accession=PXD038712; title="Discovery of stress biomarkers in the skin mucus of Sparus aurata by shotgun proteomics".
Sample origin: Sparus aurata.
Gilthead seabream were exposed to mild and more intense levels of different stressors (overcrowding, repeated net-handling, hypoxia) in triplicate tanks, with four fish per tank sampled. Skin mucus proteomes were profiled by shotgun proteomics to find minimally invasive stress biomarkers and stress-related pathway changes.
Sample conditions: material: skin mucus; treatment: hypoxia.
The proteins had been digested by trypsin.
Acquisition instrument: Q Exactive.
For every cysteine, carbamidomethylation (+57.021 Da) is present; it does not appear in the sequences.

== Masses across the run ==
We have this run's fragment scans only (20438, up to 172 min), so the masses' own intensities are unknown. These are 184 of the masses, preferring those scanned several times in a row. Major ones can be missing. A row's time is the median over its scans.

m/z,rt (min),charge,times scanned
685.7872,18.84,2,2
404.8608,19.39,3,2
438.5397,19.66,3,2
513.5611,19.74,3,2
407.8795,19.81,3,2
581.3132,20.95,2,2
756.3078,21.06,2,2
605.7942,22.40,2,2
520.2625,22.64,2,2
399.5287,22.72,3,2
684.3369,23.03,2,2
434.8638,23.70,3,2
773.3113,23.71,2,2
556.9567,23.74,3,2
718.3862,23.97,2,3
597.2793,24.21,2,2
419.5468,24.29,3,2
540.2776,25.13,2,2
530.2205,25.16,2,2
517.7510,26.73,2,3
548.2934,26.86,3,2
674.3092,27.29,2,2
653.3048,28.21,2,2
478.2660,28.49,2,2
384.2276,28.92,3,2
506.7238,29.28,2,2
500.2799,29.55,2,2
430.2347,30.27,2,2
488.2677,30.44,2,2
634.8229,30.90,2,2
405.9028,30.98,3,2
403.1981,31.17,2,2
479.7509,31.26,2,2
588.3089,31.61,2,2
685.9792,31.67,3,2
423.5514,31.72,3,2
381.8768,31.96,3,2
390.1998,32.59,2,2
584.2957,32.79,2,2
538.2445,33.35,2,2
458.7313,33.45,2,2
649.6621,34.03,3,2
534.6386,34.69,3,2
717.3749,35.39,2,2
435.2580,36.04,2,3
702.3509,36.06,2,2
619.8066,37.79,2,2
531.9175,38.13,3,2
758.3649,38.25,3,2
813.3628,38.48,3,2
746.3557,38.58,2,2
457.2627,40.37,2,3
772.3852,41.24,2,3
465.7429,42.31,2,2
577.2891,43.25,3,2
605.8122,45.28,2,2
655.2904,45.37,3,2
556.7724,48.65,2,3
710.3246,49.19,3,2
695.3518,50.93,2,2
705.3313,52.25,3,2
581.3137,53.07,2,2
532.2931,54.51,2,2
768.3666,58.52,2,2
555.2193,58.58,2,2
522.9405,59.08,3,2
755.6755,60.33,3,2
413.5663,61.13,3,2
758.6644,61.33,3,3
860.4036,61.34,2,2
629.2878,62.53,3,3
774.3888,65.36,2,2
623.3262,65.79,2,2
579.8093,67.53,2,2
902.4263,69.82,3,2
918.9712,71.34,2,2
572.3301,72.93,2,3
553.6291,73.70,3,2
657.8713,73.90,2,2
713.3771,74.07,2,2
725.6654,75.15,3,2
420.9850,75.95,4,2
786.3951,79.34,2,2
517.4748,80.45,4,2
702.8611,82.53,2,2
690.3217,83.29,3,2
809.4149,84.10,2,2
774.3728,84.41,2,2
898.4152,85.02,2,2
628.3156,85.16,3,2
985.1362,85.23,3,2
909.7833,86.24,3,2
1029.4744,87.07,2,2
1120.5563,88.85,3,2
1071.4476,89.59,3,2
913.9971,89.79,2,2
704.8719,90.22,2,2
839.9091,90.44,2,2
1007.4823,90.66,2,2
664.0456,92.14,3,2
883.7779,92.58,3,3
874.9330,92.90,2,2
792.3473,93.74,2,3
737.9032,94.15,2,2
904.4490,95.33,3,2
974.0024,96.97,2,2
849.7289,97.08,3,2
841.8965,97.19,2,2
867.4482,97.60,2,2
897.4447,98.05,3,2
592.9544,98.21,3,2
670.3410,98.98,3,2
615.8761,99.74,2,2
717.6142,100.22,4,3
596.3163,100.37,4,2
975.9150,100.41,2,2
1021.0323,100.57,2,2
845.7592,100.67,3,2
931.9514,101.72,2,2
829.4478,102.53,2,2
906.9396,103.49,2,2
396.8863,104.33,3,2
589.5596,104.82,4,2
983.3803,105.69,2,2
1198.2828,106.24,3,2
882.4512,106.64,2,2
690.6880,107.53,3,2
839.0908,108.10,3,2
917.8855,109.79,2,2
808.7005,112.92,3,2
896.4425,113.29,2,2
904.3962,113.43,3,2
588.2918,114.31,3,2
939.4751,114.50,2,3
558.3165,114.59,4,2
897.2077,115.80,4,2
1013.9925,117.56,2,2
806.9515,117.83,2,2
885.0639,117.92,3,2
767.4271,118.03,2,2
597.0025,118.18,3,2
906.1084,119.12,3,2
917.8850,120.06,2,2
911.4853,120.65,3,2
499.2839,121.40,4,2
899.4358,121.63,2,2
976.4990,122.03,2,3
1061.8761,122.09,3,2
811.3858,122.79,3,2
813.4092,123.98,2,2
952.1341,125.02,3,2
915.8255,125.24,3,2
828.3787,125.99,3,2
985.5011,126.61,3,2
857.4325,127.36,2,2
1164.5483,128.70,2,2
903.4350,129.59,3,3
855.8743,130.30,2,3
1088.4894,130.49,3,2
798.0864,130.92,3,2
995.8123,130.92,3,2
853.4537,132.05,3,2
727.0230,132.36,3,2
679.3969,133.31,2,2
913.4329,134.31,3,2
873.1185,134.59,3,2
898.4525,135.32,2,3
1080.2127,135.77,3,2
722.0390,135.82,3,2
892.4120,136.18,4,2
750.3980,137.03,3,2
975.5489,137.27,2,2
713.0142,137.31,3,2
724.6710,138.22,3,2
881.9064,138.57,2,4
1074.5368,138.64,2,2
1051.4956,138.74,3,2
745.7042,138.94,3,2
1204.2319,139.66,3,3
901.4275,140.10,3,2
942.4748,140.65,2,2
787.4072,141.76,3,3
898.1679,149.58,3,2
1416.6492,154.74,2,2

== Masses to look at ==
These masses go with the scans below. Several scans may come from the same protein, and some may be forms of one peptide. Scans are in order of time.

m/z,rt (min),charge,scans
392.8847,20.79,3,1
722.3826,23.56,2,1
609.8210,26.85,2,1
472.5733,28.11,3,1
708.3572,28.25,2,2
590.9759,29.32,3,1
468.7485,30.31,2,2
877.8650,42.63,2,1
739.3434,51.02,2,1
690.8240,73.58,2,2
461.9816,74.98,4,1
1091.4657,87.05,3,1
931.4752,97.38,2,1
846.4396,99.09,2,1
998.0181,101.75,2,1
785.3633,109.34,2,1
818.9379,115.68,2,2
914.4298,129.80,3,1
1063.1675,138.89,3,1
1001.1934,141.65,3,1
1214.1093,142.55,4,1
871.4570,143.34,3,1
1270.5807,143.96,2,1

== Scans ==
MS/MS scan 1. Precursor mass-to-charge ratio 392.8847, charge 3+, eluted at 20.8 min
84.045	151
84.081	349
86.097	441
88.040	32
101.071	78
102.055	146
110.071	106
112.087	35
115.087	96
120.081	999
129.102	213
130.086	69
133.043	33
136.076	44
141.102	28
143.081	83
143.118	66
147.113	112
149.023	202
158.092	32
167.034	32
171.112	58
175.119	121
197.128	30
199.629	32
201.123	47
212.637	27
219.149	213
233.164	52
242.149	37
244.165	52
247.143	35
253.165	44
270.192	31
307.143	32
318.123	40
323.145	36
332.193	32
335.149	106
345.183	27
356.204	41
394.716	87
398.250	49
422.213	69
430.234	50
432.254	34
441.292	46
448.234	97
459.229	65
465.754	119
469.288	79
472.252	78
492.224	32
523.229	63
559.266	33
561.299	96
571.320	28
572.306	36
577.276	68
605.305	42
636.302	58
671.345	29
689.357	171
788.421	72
Interpretation: FVAAVQEREK
Confidence: near certain, 99%
Close rivals: -
Source protein: Glutathione S-transferase kappa (gstk1, A0A671WAQ9)
Annotated peaks:
- immonium E-H2O, 84.045
- immonium K-NH3, 84.081
- immonium Q, 101.071
- immonium E, 102.055
- immonium R-NH3, 112.087
- immonium F, 120.081
- y1-H2O, 129.102
- y1-NH3, 130.086
- y1, 147.113
- a2, 219.149
- int. VAA, 242.149
- b2, 247.143
- y5²⁺, 345.183
- y6²⁺, 394.716
- y7²⁺, 430.234
- y3, 432.254
- y8²⁺, 465.754
- y4, 561.299
- y5-H2O, 671.345
- y5, 689.357
- y6, 788.421

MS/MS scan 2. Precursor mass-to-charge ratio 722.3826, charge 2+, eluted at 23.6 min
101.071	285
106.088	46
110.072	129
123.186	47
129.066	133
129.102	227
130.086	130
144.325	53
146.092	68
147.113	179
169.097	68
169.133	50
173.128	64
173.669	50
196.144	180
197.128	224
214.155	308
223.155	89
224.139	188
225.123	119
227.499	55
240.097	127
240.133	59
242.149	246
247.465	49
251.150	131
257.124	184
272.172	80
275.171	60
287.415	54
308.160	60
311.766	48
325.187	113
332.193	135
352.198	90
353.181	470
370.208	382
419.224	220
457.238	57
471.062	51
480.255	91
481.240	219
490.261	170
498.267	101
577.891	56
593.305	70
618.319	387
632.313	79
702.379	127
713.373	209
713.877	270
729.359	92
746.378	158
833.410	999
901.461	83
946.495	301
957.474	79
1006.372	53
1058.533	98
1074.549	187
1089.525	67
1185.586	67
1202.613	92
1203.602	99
Interpretation: QLQQISQGAASGGAK
Confidence: near certain, 99%
Close rivals: -
Source protein: Cytoplasmic dynein 1 heavy chain 1 (DYNC1H1, A0A671V6I0)
Annotated peaks:
- a1, 101.071
- int. GA, 129.066
- y1-H2O, 129.102
- y1-NH3, 130.086
- y1, 147.113
- a2, 214.155
- b2-H2O, 224.139
- b2-NH3, 225.123
- b2, 242.149
- int. QQ, 257.124
- y3, 275.171
- y4, 332.193
- b3-H2O, 352.198
- b3-NH3, 353.181
- b3, 370.208
- y5, 419.224
- int. QQIS, 457.238
- b4-H2O, 480.255
- b4-NH3, 481.240
- y6, 490.261
- b4, 498.267
- y8, 618.319
- precursor-H2O²⁺, 713.373
- precursor-H2O²⁺+i, 713.877
- y9-NH3, 729.359
- y9, 746.378
- y10, 833.410
- y11, 946.495
- y12, 1074.549
- y13-NH3, 1185.586
- y13, 1202.613

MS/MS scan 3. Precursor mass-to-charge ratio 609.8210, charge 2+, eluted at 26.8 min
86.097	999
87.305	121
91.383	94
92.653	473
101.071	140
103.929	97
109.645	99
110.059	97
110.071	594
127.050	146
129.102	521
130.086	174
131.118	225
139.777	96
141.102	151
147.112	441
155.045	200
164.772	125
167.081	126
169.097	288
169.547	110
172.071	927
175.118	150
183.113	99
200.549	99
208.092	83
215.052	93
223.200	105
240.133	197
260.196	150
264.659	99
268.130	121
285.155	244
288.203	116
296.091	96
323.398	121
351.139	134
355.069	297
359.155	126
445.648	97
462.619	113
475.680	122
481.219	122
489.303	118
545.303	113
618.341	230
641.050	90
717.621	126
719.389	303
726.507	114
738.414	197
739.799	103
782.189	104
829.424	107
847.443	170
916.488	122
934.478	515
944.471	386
Interpretation: GNLSQTEQTLK
Confidence: near certain, 99%
Close rivals: -
Source protein: Cell division cycle and apoptosis regulator protein 1 (CCAR1, A0A671YMD9)
Annotated peaks:
- immonium L/I, 86.097
- immonium Q, 101.071
- y1-H2O, 129.102
- y1-NH3, 130.086
- y1, 147.112
- b2-NH3, 155.045
- b2, 172.071
- y2, 260.196
- b3-NH3, 268.130
- b3, 285.155
- int. QTE, 359.155
- y4, 489.303
- y5, 618.341
- y6, 719.389
- y7, 847.443
- y8, 934.478

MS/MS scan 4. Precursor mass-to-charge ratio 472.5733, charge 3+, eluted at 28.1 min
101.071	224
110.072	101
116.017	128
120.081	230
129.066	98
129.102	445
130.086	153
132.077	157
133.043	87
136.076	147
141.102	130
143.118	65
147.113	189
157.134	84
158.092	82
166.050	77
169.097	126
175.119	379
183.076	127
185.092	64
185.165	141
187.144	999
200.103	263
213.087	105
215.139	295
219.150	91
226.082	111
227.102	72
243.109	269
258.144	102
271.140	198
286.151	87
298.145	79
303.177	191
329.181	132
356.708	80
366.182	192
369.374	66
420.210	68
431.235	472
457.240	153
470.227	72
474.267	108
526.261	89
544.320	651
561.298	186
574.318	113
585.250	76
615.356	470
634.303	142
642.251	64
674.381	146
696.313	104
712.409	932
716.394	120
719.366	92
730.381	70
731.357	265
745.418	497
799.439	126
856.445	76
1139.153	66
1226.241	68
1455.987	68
Interpretation: TLNQCSPALQQR
Confidence: near certain, 99%
Close rivals: -
Source protein: carbonyl reductase (NADPH) (K7P680)
Annotated peaks:
- immonium Q, 101.071
- immonium C(cam), 133.043
- int. PA-CO, 141.102
- y1-NH3, 158.092
- int. PA, 169.097
- y1, 175.119
- int. SP, 185.092
- a2, 187.144
- b2, 215.139
- int. NQ, 243.109
- y2-NH3, 286.151
- y2, 303.177
- b3, 329.181
- y6²⁺, 356.708
- y3, 431.235
- b4, 457.240
- y4, 544.320
- y5, 615.356
- y6, 712.409
- y7, 799.439

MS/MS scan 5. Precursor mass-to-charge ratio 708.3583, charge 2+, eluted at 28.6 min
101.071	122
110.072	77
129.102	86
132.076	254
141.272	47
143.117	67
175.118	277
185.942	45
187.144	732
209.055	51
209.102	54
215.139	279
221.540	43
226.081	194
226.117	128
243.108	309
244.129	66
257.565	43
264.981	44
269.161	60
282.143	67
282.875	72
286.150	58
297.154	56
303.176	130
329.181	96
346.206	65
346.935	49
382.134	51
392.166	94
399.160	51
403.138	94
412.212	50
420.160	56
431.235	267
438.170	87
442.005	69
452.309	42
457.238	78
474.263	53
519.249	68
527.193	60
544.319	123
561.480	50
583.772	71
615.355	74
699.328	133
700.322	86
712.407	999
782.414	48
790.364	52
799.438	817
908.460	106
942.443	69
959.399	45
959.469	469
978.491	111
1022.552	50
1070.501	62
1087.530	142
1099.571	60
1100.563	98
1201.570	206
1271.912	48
Same neutral mass as scan 4, in a different charge state. Shared peaks include that scan's b4, y1, y2, y3, y4, y5, y6 and y7.
Interpretation: TLNQCSPALQQR
Confidence: near certain, 99%
Close rivals: -
Source protein: carbonyl reductase (NADPH) (K7P680)
Annotated peaks:
- immonium Q, 101.071
- y1, 175.118
- a2, 187.144
- b2, 215.139
- int. NQ, 243.108
- y2-NH3, 286.150
- y2, 303.176
- b3, 329.181
- int. NQC, 403.138
- y3, 431.235
- b4, 457.238
- y4, 544.319
- y5, 615.355
- y6, 712.407
- y7-NH3, 782.414
- y7, 799.438
- y8-NH3, 942.443
- y8, 959.469
- y9-NH3, 1070.501
- y9, 1087.530
- y10, 1201.570

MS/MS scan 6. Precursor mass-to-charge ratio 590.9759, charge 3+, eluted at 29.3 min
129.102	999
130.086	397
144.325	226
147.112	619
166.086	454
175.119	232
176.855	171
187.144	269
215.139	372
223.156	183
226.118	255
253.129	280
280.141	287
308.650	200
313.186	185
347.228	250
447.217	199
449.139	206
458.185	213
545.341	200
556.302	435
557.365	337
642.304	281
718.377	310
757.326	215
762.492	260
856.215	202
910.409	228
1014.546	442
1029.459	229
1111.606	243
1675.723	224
Interpretation: HLNGHTPPGSSEPITVK
Confidence: very likely, 90%
Close rivals: -
Source protein: ELAV-like protein (ELAVL1, A0A671TY45)
Annotated peaks:
- y1-H2O, 129.102
- y1-NH3, 130.086
- y1, 147.112
- a2, 223.156
- b5²⁺, 280.141
- y3, 347.228
- b9-H2O²⁺, 447.217
- int. PGSSE, 458.185
- y11²⁺, 556.302
- y5, 557.365
- b6-H2O, 642.304
- y10, 1014.546
- y11, 1111.606

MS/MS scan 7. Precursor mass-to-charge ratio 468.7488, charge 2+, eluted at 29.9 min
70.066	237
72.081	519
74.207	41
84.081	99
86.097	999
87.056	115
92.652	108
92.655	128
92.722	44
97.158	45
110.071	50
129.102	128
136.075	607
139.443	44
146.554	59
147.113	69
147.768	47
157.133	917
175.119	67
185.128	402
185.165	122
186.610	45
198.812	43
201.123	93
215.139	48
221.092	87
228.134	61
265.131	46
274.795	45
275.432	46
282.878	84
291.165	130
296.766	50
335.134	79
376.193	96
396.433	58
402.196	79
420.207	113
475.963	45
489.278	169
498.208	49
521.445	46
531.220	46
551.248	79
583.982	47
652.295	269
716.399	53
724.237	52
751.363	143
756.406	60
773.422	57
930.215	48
Interpretation: YGNIINSR
Confidence: very likely, 90%
Close rivals: -
Source protein: ELAV-like protein (ELAVL1, A0A671TY45)
Annotated peaks:
- immonium L/I, 86.097
- immonium N, 87.056
- immonium Y, 136.075
- y1, 175.119
- b2, 221.092
- b3, 335.134
- y3, 376.193
- y4, 489.278
- y6, 716.399
- y7-NH3, 756.406
- y7, 773.422
Probably co-isolated: ALVTMEGSK (2+), giving y1 147.113, b2 185.128, y3 291.165, y4 420.207, y5 551.248, y6 652.295, y7 751.363

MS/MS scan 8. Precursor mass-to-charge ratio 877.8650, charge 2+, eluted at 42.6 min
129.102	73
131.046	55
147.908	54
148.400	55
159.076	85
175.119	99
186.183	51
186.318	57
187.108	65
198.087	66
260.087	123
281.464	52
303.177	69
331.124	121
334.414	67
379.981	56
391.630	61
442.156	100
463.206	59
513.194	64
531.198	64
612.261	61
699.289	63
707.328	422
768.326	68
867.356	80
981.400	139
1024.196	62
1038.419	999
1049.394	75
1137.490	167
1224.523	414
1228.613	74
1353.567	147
Interpretation: ASGDAESVGNCPFCQR
Confidence: near certain, 99%
Close rivals: -
Source protein: Chloride intracellular channel protein 2 (CLIC3, A0A671W8S0)
Annotated peaks:
- b2, 159.076
- y1, 175.119
- int. SV, 187.108
- b3-H2O, 198.087
- int. SGD, 260.087
- y2, 303.177
- b4, 331.124
- y3, 463.206
- b6-H2O, 513.194
- b6, 531.198
- b8-H2O, 699.289
- y5, 707.328
- y6, 867.356
- y7, 981.400
- y8, 1038.419
- y9, 1137.490
- y10, 1224.523
- y11, 1353.567

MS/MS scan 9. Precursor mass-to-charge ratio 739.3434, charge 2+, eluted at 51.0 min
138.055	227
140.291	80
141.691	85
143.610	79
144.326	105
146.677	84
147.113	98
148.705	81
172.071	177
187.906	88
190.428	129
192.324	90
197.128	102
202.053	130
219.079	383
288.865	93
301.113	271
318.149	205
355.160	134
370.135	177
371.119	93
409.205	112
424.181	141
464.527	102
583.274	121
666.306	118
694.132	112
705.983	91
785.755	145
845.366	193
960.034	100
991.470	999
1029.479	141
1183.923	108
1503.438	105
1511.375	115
Interpretation: NGESVPVEEQFDK
Confidence: near certain, 99%
Close rivals: -
Source protein: Kinesin-like protein (KIF5B, A0A671WMP3)
Annotated peaks:
- y1, 147.113
- b2, 172.071
- b3, 301.113
- b4-H2O, 370.135
- b4-NH3, 371.119
- y3, 409.205
- int. PVEEQ, 583.274
- y5, 666.306
- y8, 991.470

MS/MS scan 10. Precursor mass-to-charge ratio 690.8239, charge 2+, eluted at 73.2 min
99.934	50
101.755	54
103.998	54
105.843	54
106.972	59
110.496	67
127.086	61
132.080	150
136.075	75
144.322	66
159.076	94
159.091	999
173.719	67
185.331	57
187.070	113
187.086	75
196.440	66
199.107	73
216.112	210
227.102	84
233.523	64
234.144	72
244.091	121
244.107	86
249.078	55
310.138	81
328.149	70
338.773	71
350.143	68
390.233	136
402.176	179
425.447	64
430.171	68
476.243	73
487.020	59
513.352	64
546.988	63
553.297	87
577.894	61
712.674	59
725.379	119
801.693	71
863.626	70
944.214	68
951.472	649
Interpretation: DAGWPETAYGVSK
Confidence: near certain, 99%
Close rivals: -
Source protein: carbonyl reductase (NADPH) (K7P680)
Annotated peaks:
- immonium Y, 136.075
- a2, 159.076
- immonium W, 159.091
- b2, 187.070
- int. PE-CO, 199.107
- int. GW-CO, 216.112
- int. PE, 227.102
- y2, 234.144
- b3, 244.091
- int. GW, 244.107
- int. PET-H2O, 310.138
- int. PET, 328.149
- y4, 390.233
- a4, 402.176
- b4, 430.171
- y9²⁺, 476.243
- y5, 553.297
- y7, 725.379
- y9, 951.472

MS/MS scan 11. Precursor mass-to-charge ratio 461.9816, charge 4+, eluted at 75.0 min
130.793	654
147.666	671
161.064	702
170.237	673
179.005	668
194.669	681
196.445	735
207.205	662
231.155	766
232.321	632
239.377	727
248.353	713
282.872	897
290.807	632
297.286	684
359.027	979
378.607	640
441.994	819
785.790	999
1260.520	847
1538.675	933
Interpretation: no confident match

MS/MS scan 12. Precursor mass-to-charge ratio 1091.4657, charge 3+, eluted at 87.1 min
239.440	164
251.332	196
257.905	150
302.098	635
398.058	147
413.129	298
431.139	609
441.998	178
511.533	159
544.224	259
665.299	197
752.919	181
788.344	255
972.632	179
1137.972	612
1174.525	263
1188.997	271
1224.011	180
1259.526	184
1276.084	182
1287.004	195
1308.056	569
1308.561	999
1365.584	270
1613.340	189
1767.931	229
Interpretation: (ac)-SADDLNPAATPTPCEDTQGDGRWMSMHNR
Confidence: very likely, 90%
Close rivals: -
Source protein: Platelet-activating factor acetylhydrolase IB subunit alpha1 (PAFAH1B3, A0A671WH66)
Annotated peaks:
- int. ADD, 302.098
- b4-H2O, 413.129
- b4, 431.139
- b5, 544.224
- y13²⁺, 788.344
- y19²⁺, 1137.972
- y9, 1174.525
- y21²⁺, 1224.011
- y22²⁺, 1259.526
- y23²⁺, 1308.056
- y23²⁺+i, 1308.561

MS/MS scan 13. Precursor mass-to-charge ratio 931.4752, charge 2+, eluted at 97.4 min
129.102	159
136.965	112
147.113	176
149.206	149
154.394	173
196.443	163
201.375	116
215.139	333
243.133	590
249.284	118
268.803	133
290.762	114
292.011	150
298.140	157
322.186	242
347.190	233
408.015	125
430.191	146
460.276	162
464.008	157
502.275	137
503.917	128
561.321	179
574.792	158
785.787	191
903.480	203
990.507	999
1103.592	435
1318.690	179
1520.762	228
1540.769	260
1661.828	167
Interpretation: LEVSDNTISGGLDTLAEK
Confidence: near certain, 99%
Close rivals: -
Source protein: Acidic leucine-rich nuclear phosphoprotein 32 family member (LOC115581770, A0A671V0R0)
Annotated peaks:
- y1-H2O, 129.102
- y1, 147.113
- a2, 215.139
- b2, 243.133
- y3, 347.190
- y4, 460.276
- y5, 561.321
- y9, 903.480
- y10, 990.507
- y11, 1103.592
- y13, 1318.690
- y15, 1520.762

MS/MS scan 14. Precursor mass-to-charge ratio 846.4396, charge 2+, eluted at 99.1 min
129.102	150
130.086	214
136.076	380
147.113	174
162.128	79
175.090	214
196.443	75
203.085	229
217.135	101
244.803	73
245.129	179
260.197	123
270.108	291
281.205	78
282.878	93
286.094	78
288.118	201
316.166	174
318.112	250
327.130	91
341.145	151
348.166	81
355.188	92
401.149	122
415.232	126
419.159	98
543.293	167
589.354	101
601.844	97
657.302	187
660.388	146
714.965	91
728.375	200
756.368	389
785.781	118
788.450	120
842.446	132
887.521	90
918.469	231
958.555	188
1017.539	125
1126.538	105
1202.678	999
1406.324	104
Interpretation: MADTAPFAVQAEVTLK
Confidence: near certain, 99%
Close rivals: -
Source protein: carbonyl reductase (NADPH) (K7P680)
Annotated peaks:
- y1-H2O, 129.102
- y1-NH3, 130.086
- y1, 147.113
- a2, 175.090
- b2, 203.085
- int. PF-CO, 217.135
- int. PF, 245.129
- y2, 260.197
- int. ADT-H2O, 270.108
- int. ADT, 288.118
- int. APF, 316.166
- b3, 318.112
- b4-H2O, 401.149
- int. PFAV, 415.232
- b4, 419.159
- int. PFAVQ, 543.293
- y5, 589.354
- y11²⁺, 601.844
- y6, 660.388
- y7, 788.450
- y8, 887.521
- y9, 958.555
- y11, 1202.678

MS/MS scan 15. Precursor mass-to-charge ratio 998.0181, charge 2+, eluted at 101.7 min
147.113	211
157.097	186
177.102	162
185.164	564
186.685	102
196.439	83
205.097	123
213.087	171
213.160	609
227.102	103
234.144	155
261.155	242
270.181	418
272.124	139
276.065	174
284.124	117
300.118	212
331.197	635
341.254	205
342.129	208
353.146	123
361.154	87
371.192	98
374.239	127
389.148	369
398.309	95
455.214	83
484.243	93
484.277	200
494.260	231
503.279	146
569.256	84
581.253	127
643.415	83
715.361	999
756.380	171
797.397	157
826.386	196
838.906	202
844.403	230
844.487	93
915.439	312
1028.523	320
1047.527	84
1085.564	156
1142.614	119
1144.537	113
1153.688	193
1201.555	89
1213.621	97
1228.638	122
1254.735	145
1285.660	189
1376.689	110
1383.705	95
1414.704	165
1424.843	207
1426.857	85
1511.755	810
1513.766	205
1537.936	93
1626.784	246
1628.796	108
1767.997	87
Interpretation: IVGVDPEGSILAEPDEINK
Confidence: near certain, 99%
Close rivals: -
Source protein: Cystathionine beta-synthase (CBS, A0A671XCX4)
Annotated peaks:
- y1, 147.113
- int. VG, 157.097
- a2, 185.164
- int. DP, 213.087
- b2, 213.160
- int. PE, 227.102
- y2, 261.155
- b3, 270.181
- int. GVD, 272.124
- int. PEG, 284.124
- int. DPE, 342.129
- int. VGVD, 371.192
- y3, 374.239
- int. PDEI, 455.214
- b5, 484.277
- y4, 503.279
- int. PDEIN, 569.256
- y6, 715.361
- y14²⁺, 756.380
- y7-H2O, 826.386
- y7, 844.403
- y8, 915.439
- y9, 1028.523
- y11, 1228.638
- y12, 1285.660
- y13, 1414.704
- y14, 1511.755
- y15, 1626.784

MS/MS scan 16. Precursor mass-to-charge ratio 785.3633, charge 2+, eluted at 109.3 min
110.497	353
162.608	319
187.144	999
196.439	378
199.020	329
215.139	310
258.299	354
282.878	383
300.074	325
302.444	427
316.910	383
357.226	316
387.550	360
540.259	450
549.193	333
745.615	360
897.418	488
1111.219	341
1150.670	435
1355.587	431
Interpretation: TLSQQDLEDMFSR
Confidence: very likely, 90%
Close rivals: -
Source protein: ELAV-like protein (ELAVL1, A0A671TY45)
Annotated peaks:
- a2, 187.144
- b2, 215.139
- y4, 540.259
- y7, 897.418
- y11, 1355.587

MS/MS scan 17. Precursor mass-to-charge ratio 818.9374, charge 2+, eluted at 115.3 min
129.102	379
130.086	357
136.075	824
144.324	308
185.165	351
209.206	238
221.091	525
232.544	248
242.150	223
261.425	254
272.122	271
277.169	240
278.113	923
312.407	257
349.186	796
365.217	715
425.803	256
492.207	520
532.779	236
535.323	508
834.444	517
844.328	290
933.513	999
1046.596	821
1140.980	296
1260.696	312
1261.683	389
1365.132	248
Interpretation: YGGVDVLVNNAGIAFK
Confidence: near certain, 99%
Close rivals: -
Source protein: carbonyl reductase (NADPH) (K7P680)
Annotated peaks:
- y1-H2O, 129.102
- y1-NH3, 130.086
- immonium Y, 136.075
- b2, 221.091
- int. AGI, 242.150
- int. GVD, 272.122
- b3, 278.113
- y3, 365.217
- b5, 492.207
- y5, 535.323
- y8, 834.444
- y9, 933.513
- y10, 1046.596
- y12, 1260.696

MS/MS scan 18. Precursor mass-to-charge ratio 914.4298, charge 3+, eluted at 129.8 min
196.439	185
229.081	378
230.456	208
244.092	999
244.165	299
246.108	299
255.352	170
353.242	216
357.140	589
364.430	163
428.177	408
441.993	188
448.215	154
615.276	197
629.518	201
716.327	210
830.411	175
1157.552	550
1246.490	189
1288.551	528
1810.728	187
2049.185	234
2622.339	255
Interpretation: (ac)-ADQAPSVAMEAVLKPSCDLPEDMPK
Confidence: very likely, 90%
Close rivals: -
Source protein: deoxyhypusine synthase (DHPS, A0A671WRX9)
Annotated peaks:
- b2, 229.081
- int. DQ, 244.092
- y2, 244.165
- b3, 357.140
- b4, 428.177
- int. PSVAME, 615.276
- y6, 716.327
- y21²⁺, 1157.552
- y11, 1288.551

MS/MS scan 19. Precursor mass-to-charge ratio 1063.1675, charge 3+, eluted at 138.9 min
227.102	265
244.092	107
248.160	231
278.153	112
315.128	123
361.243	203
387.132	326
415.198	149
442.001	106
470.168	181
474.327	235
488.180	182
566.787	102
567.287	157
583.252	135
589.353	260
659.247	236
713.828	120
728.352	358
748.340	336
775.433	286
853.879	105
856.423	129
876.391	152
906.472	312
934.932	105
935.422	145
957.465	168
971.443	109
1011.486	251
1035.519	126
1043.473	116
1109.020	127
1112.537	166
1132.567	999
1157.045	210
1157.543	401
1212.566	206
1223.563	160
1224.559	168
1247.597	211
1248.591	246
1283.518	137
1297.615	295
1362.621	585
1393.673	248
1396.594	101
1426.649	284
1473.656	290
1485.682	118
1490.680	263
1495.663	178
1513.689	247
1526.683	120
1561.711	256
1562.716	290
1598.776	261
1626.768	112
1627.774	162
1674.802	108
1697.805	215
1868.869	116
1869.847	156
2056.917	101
Interpretation: IVDEDRPWTGQESLAQDDPEMWDLLTK
Confidence: near certain, 99%
Close rivals: -
Source protein: Serine hydroxymethyltransferase (SHMT2, A0A671XUY7)
Annotated peaks:
- int. PE, 227.102
- int. QD, 244.092
- y2, 248.160
- int. GQE, 315.128
- y3, 361.243
- int. WDL, 415.198
- y4, 474.327
- y9²⁺, 566.787
- y5, 589.353
- int. PEMWD, 659.247
- b12²⁺, 713.828
- b6, 728.352
- b13-H2O²⁺, 748.340
- y6, 775.433
- y7, 906.472
- b8, 1011.486
- y8, 1035.519
- b9, 1112.537
- y9, 1132.567
- y10, 1247.597
- y10+i, 1248.591
- b11, 1297.615
- y11, 1362.621
- b12, 1426.649
- y12-NH3, 1473.656
- a13, 1485.682
- y12, 1490.680
- b13-H2O, 1495.663
- b13, 1513.689
- y13, 1561.711
- y13+i, 1562.716
- a14, 1598.776
- b14, 1626.768
- b14+i, 1627.774
- y14, 1674.802
- b15, 1697.805

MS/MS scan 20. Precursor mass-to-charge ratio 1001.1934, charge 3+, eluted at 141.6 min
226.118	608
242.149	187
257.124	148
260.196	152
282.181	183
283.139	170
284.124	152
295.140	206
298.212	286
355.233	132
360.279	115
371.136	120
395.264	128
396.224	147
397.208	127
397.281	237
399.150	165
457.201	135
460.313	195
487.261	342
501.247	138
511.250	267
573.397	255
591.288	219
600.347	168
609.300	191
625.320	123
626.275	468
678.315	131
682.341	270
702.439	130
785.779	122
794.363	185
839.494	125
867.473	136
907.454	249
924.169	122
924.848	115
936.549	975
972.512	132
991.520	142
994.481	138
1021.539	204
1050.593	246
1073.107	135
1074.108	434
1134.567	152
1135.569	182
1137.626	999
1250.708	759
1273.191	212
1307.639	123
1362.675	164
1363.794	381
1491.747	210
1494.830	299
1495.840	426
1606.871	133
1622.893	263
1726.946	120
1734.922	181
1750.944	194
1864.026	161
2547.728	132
Interpretation: GSSPQGLDDPALLQQMLLSNPHELSLLK
Confidence: near certain, 99%
Close rivals: -
Source protein: DNA-damage inducible protein 2 (DDI2, A0A671WG76)
Annotated peaks:
- int. PQ, 226.118
- int. LQ, 242.149
- int. QQ, 257.124
- y2, 260.196
- int. PAL, 282.181
- int. PQG, 283.139
- int. DPA, 284.124
- int. ALL, 298.212
- int. LLQ, 355.233
- int. PALL, 395.264
- int. PQGL, 396.224
- int. DPAL, 397.208
- int. DDPA, 399.150
- b5, 457.201
- y4, 460.313
- int. LQQM, 501.247
- int. PQGLD, 511.250
- y5, 573.397
- b7-H2O, 609.300
- int. PQGLDD, 626.275
- y6, 702.439
- y7, 839.494
- y15-NH3²⁺, 867.473
- y25³⁺, 924.169
- y8, 936.549
- y9, 1050.593
- y19²⁺, 1073.107
- y10, 1137.626
- y11, 1250.708
- y23²⁺, 1273.191
- y12, 1363.794
- y13, 1494.830
- y13+i, 1495.840
- y14, 1622.893
- y15, 1750.944
- y16, 1864.026

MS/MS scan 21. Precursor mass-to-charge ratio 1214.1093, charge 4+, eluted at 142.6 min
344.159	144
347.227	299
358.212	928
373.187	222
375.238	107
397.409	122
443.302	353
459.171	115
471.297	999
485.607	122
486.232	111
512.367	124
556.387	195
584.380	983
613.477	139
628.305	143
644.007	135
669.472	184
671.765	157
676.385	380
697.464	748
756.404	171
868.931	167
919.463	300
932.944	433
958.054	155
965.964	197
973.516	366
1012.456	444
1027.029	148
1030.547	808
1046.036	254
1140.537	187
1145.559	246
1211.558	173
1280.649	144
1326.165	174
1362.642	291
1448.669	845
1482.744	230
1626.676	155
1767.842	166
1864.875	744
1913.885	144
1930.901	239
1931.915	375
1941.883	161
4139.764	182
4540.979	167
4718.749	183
Interpretation: none found

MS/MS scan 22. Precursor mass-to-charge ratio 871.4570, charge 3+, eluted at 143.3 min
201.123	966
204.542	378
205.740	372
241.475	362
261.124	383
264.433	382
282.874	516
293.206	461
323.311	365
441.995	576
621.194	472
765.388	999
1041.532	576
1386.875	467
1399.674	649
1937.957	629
Interpretation: SLSSLGNVISALAEGTAYIPYRDSK
Confidence: toss-up, 60%
Close rivals: none of these (toss-up, 40%)
Source protein: Kinesin-like protein (KIF5B, A0A671WMP3), if the peptide is right
Annotated peaks:
- b2, 201.123
- y6, 765.388
- y8, 1041.532
- y12, 1399.674

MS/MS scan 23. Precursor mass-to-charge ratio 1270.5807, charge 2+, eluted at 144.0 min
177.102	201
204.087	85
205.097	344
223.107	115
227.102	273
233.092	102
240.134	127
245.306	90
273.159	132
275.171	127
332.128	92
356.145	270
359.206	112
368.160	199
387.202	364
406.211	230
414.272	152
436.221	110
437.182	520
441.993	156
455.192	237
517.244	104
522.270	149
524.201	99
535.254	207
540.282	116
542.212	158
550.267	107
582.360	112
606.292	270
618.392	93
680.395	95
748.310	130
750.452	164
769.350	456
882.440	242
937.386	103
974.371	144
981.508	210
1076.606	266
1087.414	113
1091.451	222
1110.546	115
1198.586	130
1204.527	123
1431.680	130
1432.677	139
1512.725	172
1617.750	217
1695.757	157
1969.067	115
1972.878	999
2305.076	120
Interpretation: GFYSLPEEGESFSEVIYAEMQK
Confidence: near certain, 99%
Close rivals: -
Source protein: Heterogeneous nuclear ribonucleoprotein U (HNRNPU, A0A671WKQ2)
Annotated peaks:
- a2, 177.102
- b2, 205.097
- int. PE, 227.102
- y2, 275.171
- int. AEM, 332.128
- int. PEE, 356.145
- b3, 368.160
- y3, 406.211
- b4-H2O, 437.182
- b4, 455.192
- y4-H2O, 517.244
- y4, 535.254
- int. PEEGE, 542.212
- b5-H2O, 550.267
- y5, 606.292
- y6, 769.350
- y7, 882.440
- y8, 981.508
- y9, 1110.546
- y12, 1431.680
- y12+i, 1432.677
- y14, 1617.750
- y17, 1972.878

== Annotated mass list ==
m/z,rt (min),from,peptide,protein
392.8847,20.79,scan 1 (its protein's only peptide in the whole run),FVAAVQEREK,gstk1 (rests on one peptide)
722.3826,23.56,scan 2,QLQQISQGAASGGAK,DYNC1H1
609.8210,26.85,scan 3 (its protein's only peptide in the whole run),GNLSQTEQTLK,CCAR1 (rests on one peptide)
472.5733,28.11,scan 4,TLNQCSPALQQR,carbonyl reductase (NADPH) (K7P680)
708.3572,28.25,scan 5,TLNQCSPALQQR,carbonyl reductase (NADPH) (K7P680)
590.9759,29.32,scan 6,HLNGHTPPGSSEPITVK,ELAVL1
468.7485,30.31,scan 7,YGNIINSR,ELAVL1
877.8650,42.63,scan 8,ASGDAESVGNCPFCQR,CLIC3
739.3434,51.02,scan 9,NGESVPVEEQFDK,KIF5B
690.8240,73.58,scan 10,DAGWPETAYGVSK,carbonyl reductase (NADPH) (K7P680)
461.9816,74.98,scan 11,not assigned,-
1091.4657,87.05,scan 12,(ac)-SADDLNPAATPTPCEDTQGDGRWMSMHNR,PAFAH1B3
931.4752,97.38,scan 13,LEVSDNTISGGLDTLAEK,Acidic leucine-rich nuclear phosphoprotein 32 family member (A0A671V0R0)
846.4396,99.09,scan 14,MADTAPFAVQAEVTLK,carbonyl reductase (NADPH) (K7P680)
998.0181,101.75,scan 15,IVGVDPEGSILAEPDEINK,CBS
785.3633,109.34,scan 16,TLSQQDLEDMFSR,ELAVL1
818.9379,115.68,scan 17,YGGVDVLVNNAGIAFK,carbonyl reductase (NADPH) (K7P680)
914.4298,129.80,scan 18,(ac)-ADQAPSVAMEAVLKPSCDLPEDMPK,DHPS
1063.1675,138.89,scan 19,IVDEDRPWTGQESLAQDDPEMWDLLTK,SHMT2
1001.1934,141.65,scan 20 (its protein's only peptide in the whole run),GSSPQGLDDPALLQQMLLSNPHELSLLK,DDI2 (rests on one peptide)
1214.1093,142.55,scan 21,not assigned,-
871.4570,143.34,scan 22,SLSSLGNVISALAEGTAYIPYRDSK (uncertain),"KIF5B, if the peptide is right"
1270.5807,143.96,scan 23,GFYSLPEEGESFSEVIYAEMQK,HNRNPU

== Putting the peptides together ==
- Scans 4, 5, 10, 14 and 17: 4 peptides of carbonyl reductase (NADPH) (K7P680). These scans cover residues 79-110, 144-155 and 184-196 of its 275 residues.
- Scans 6, 7 and 16: 3 peptides of ELAV-like protein (ELAVL1, A0A671TY45). These scans cover residues 134-154 and 184-200 of its 342 residues.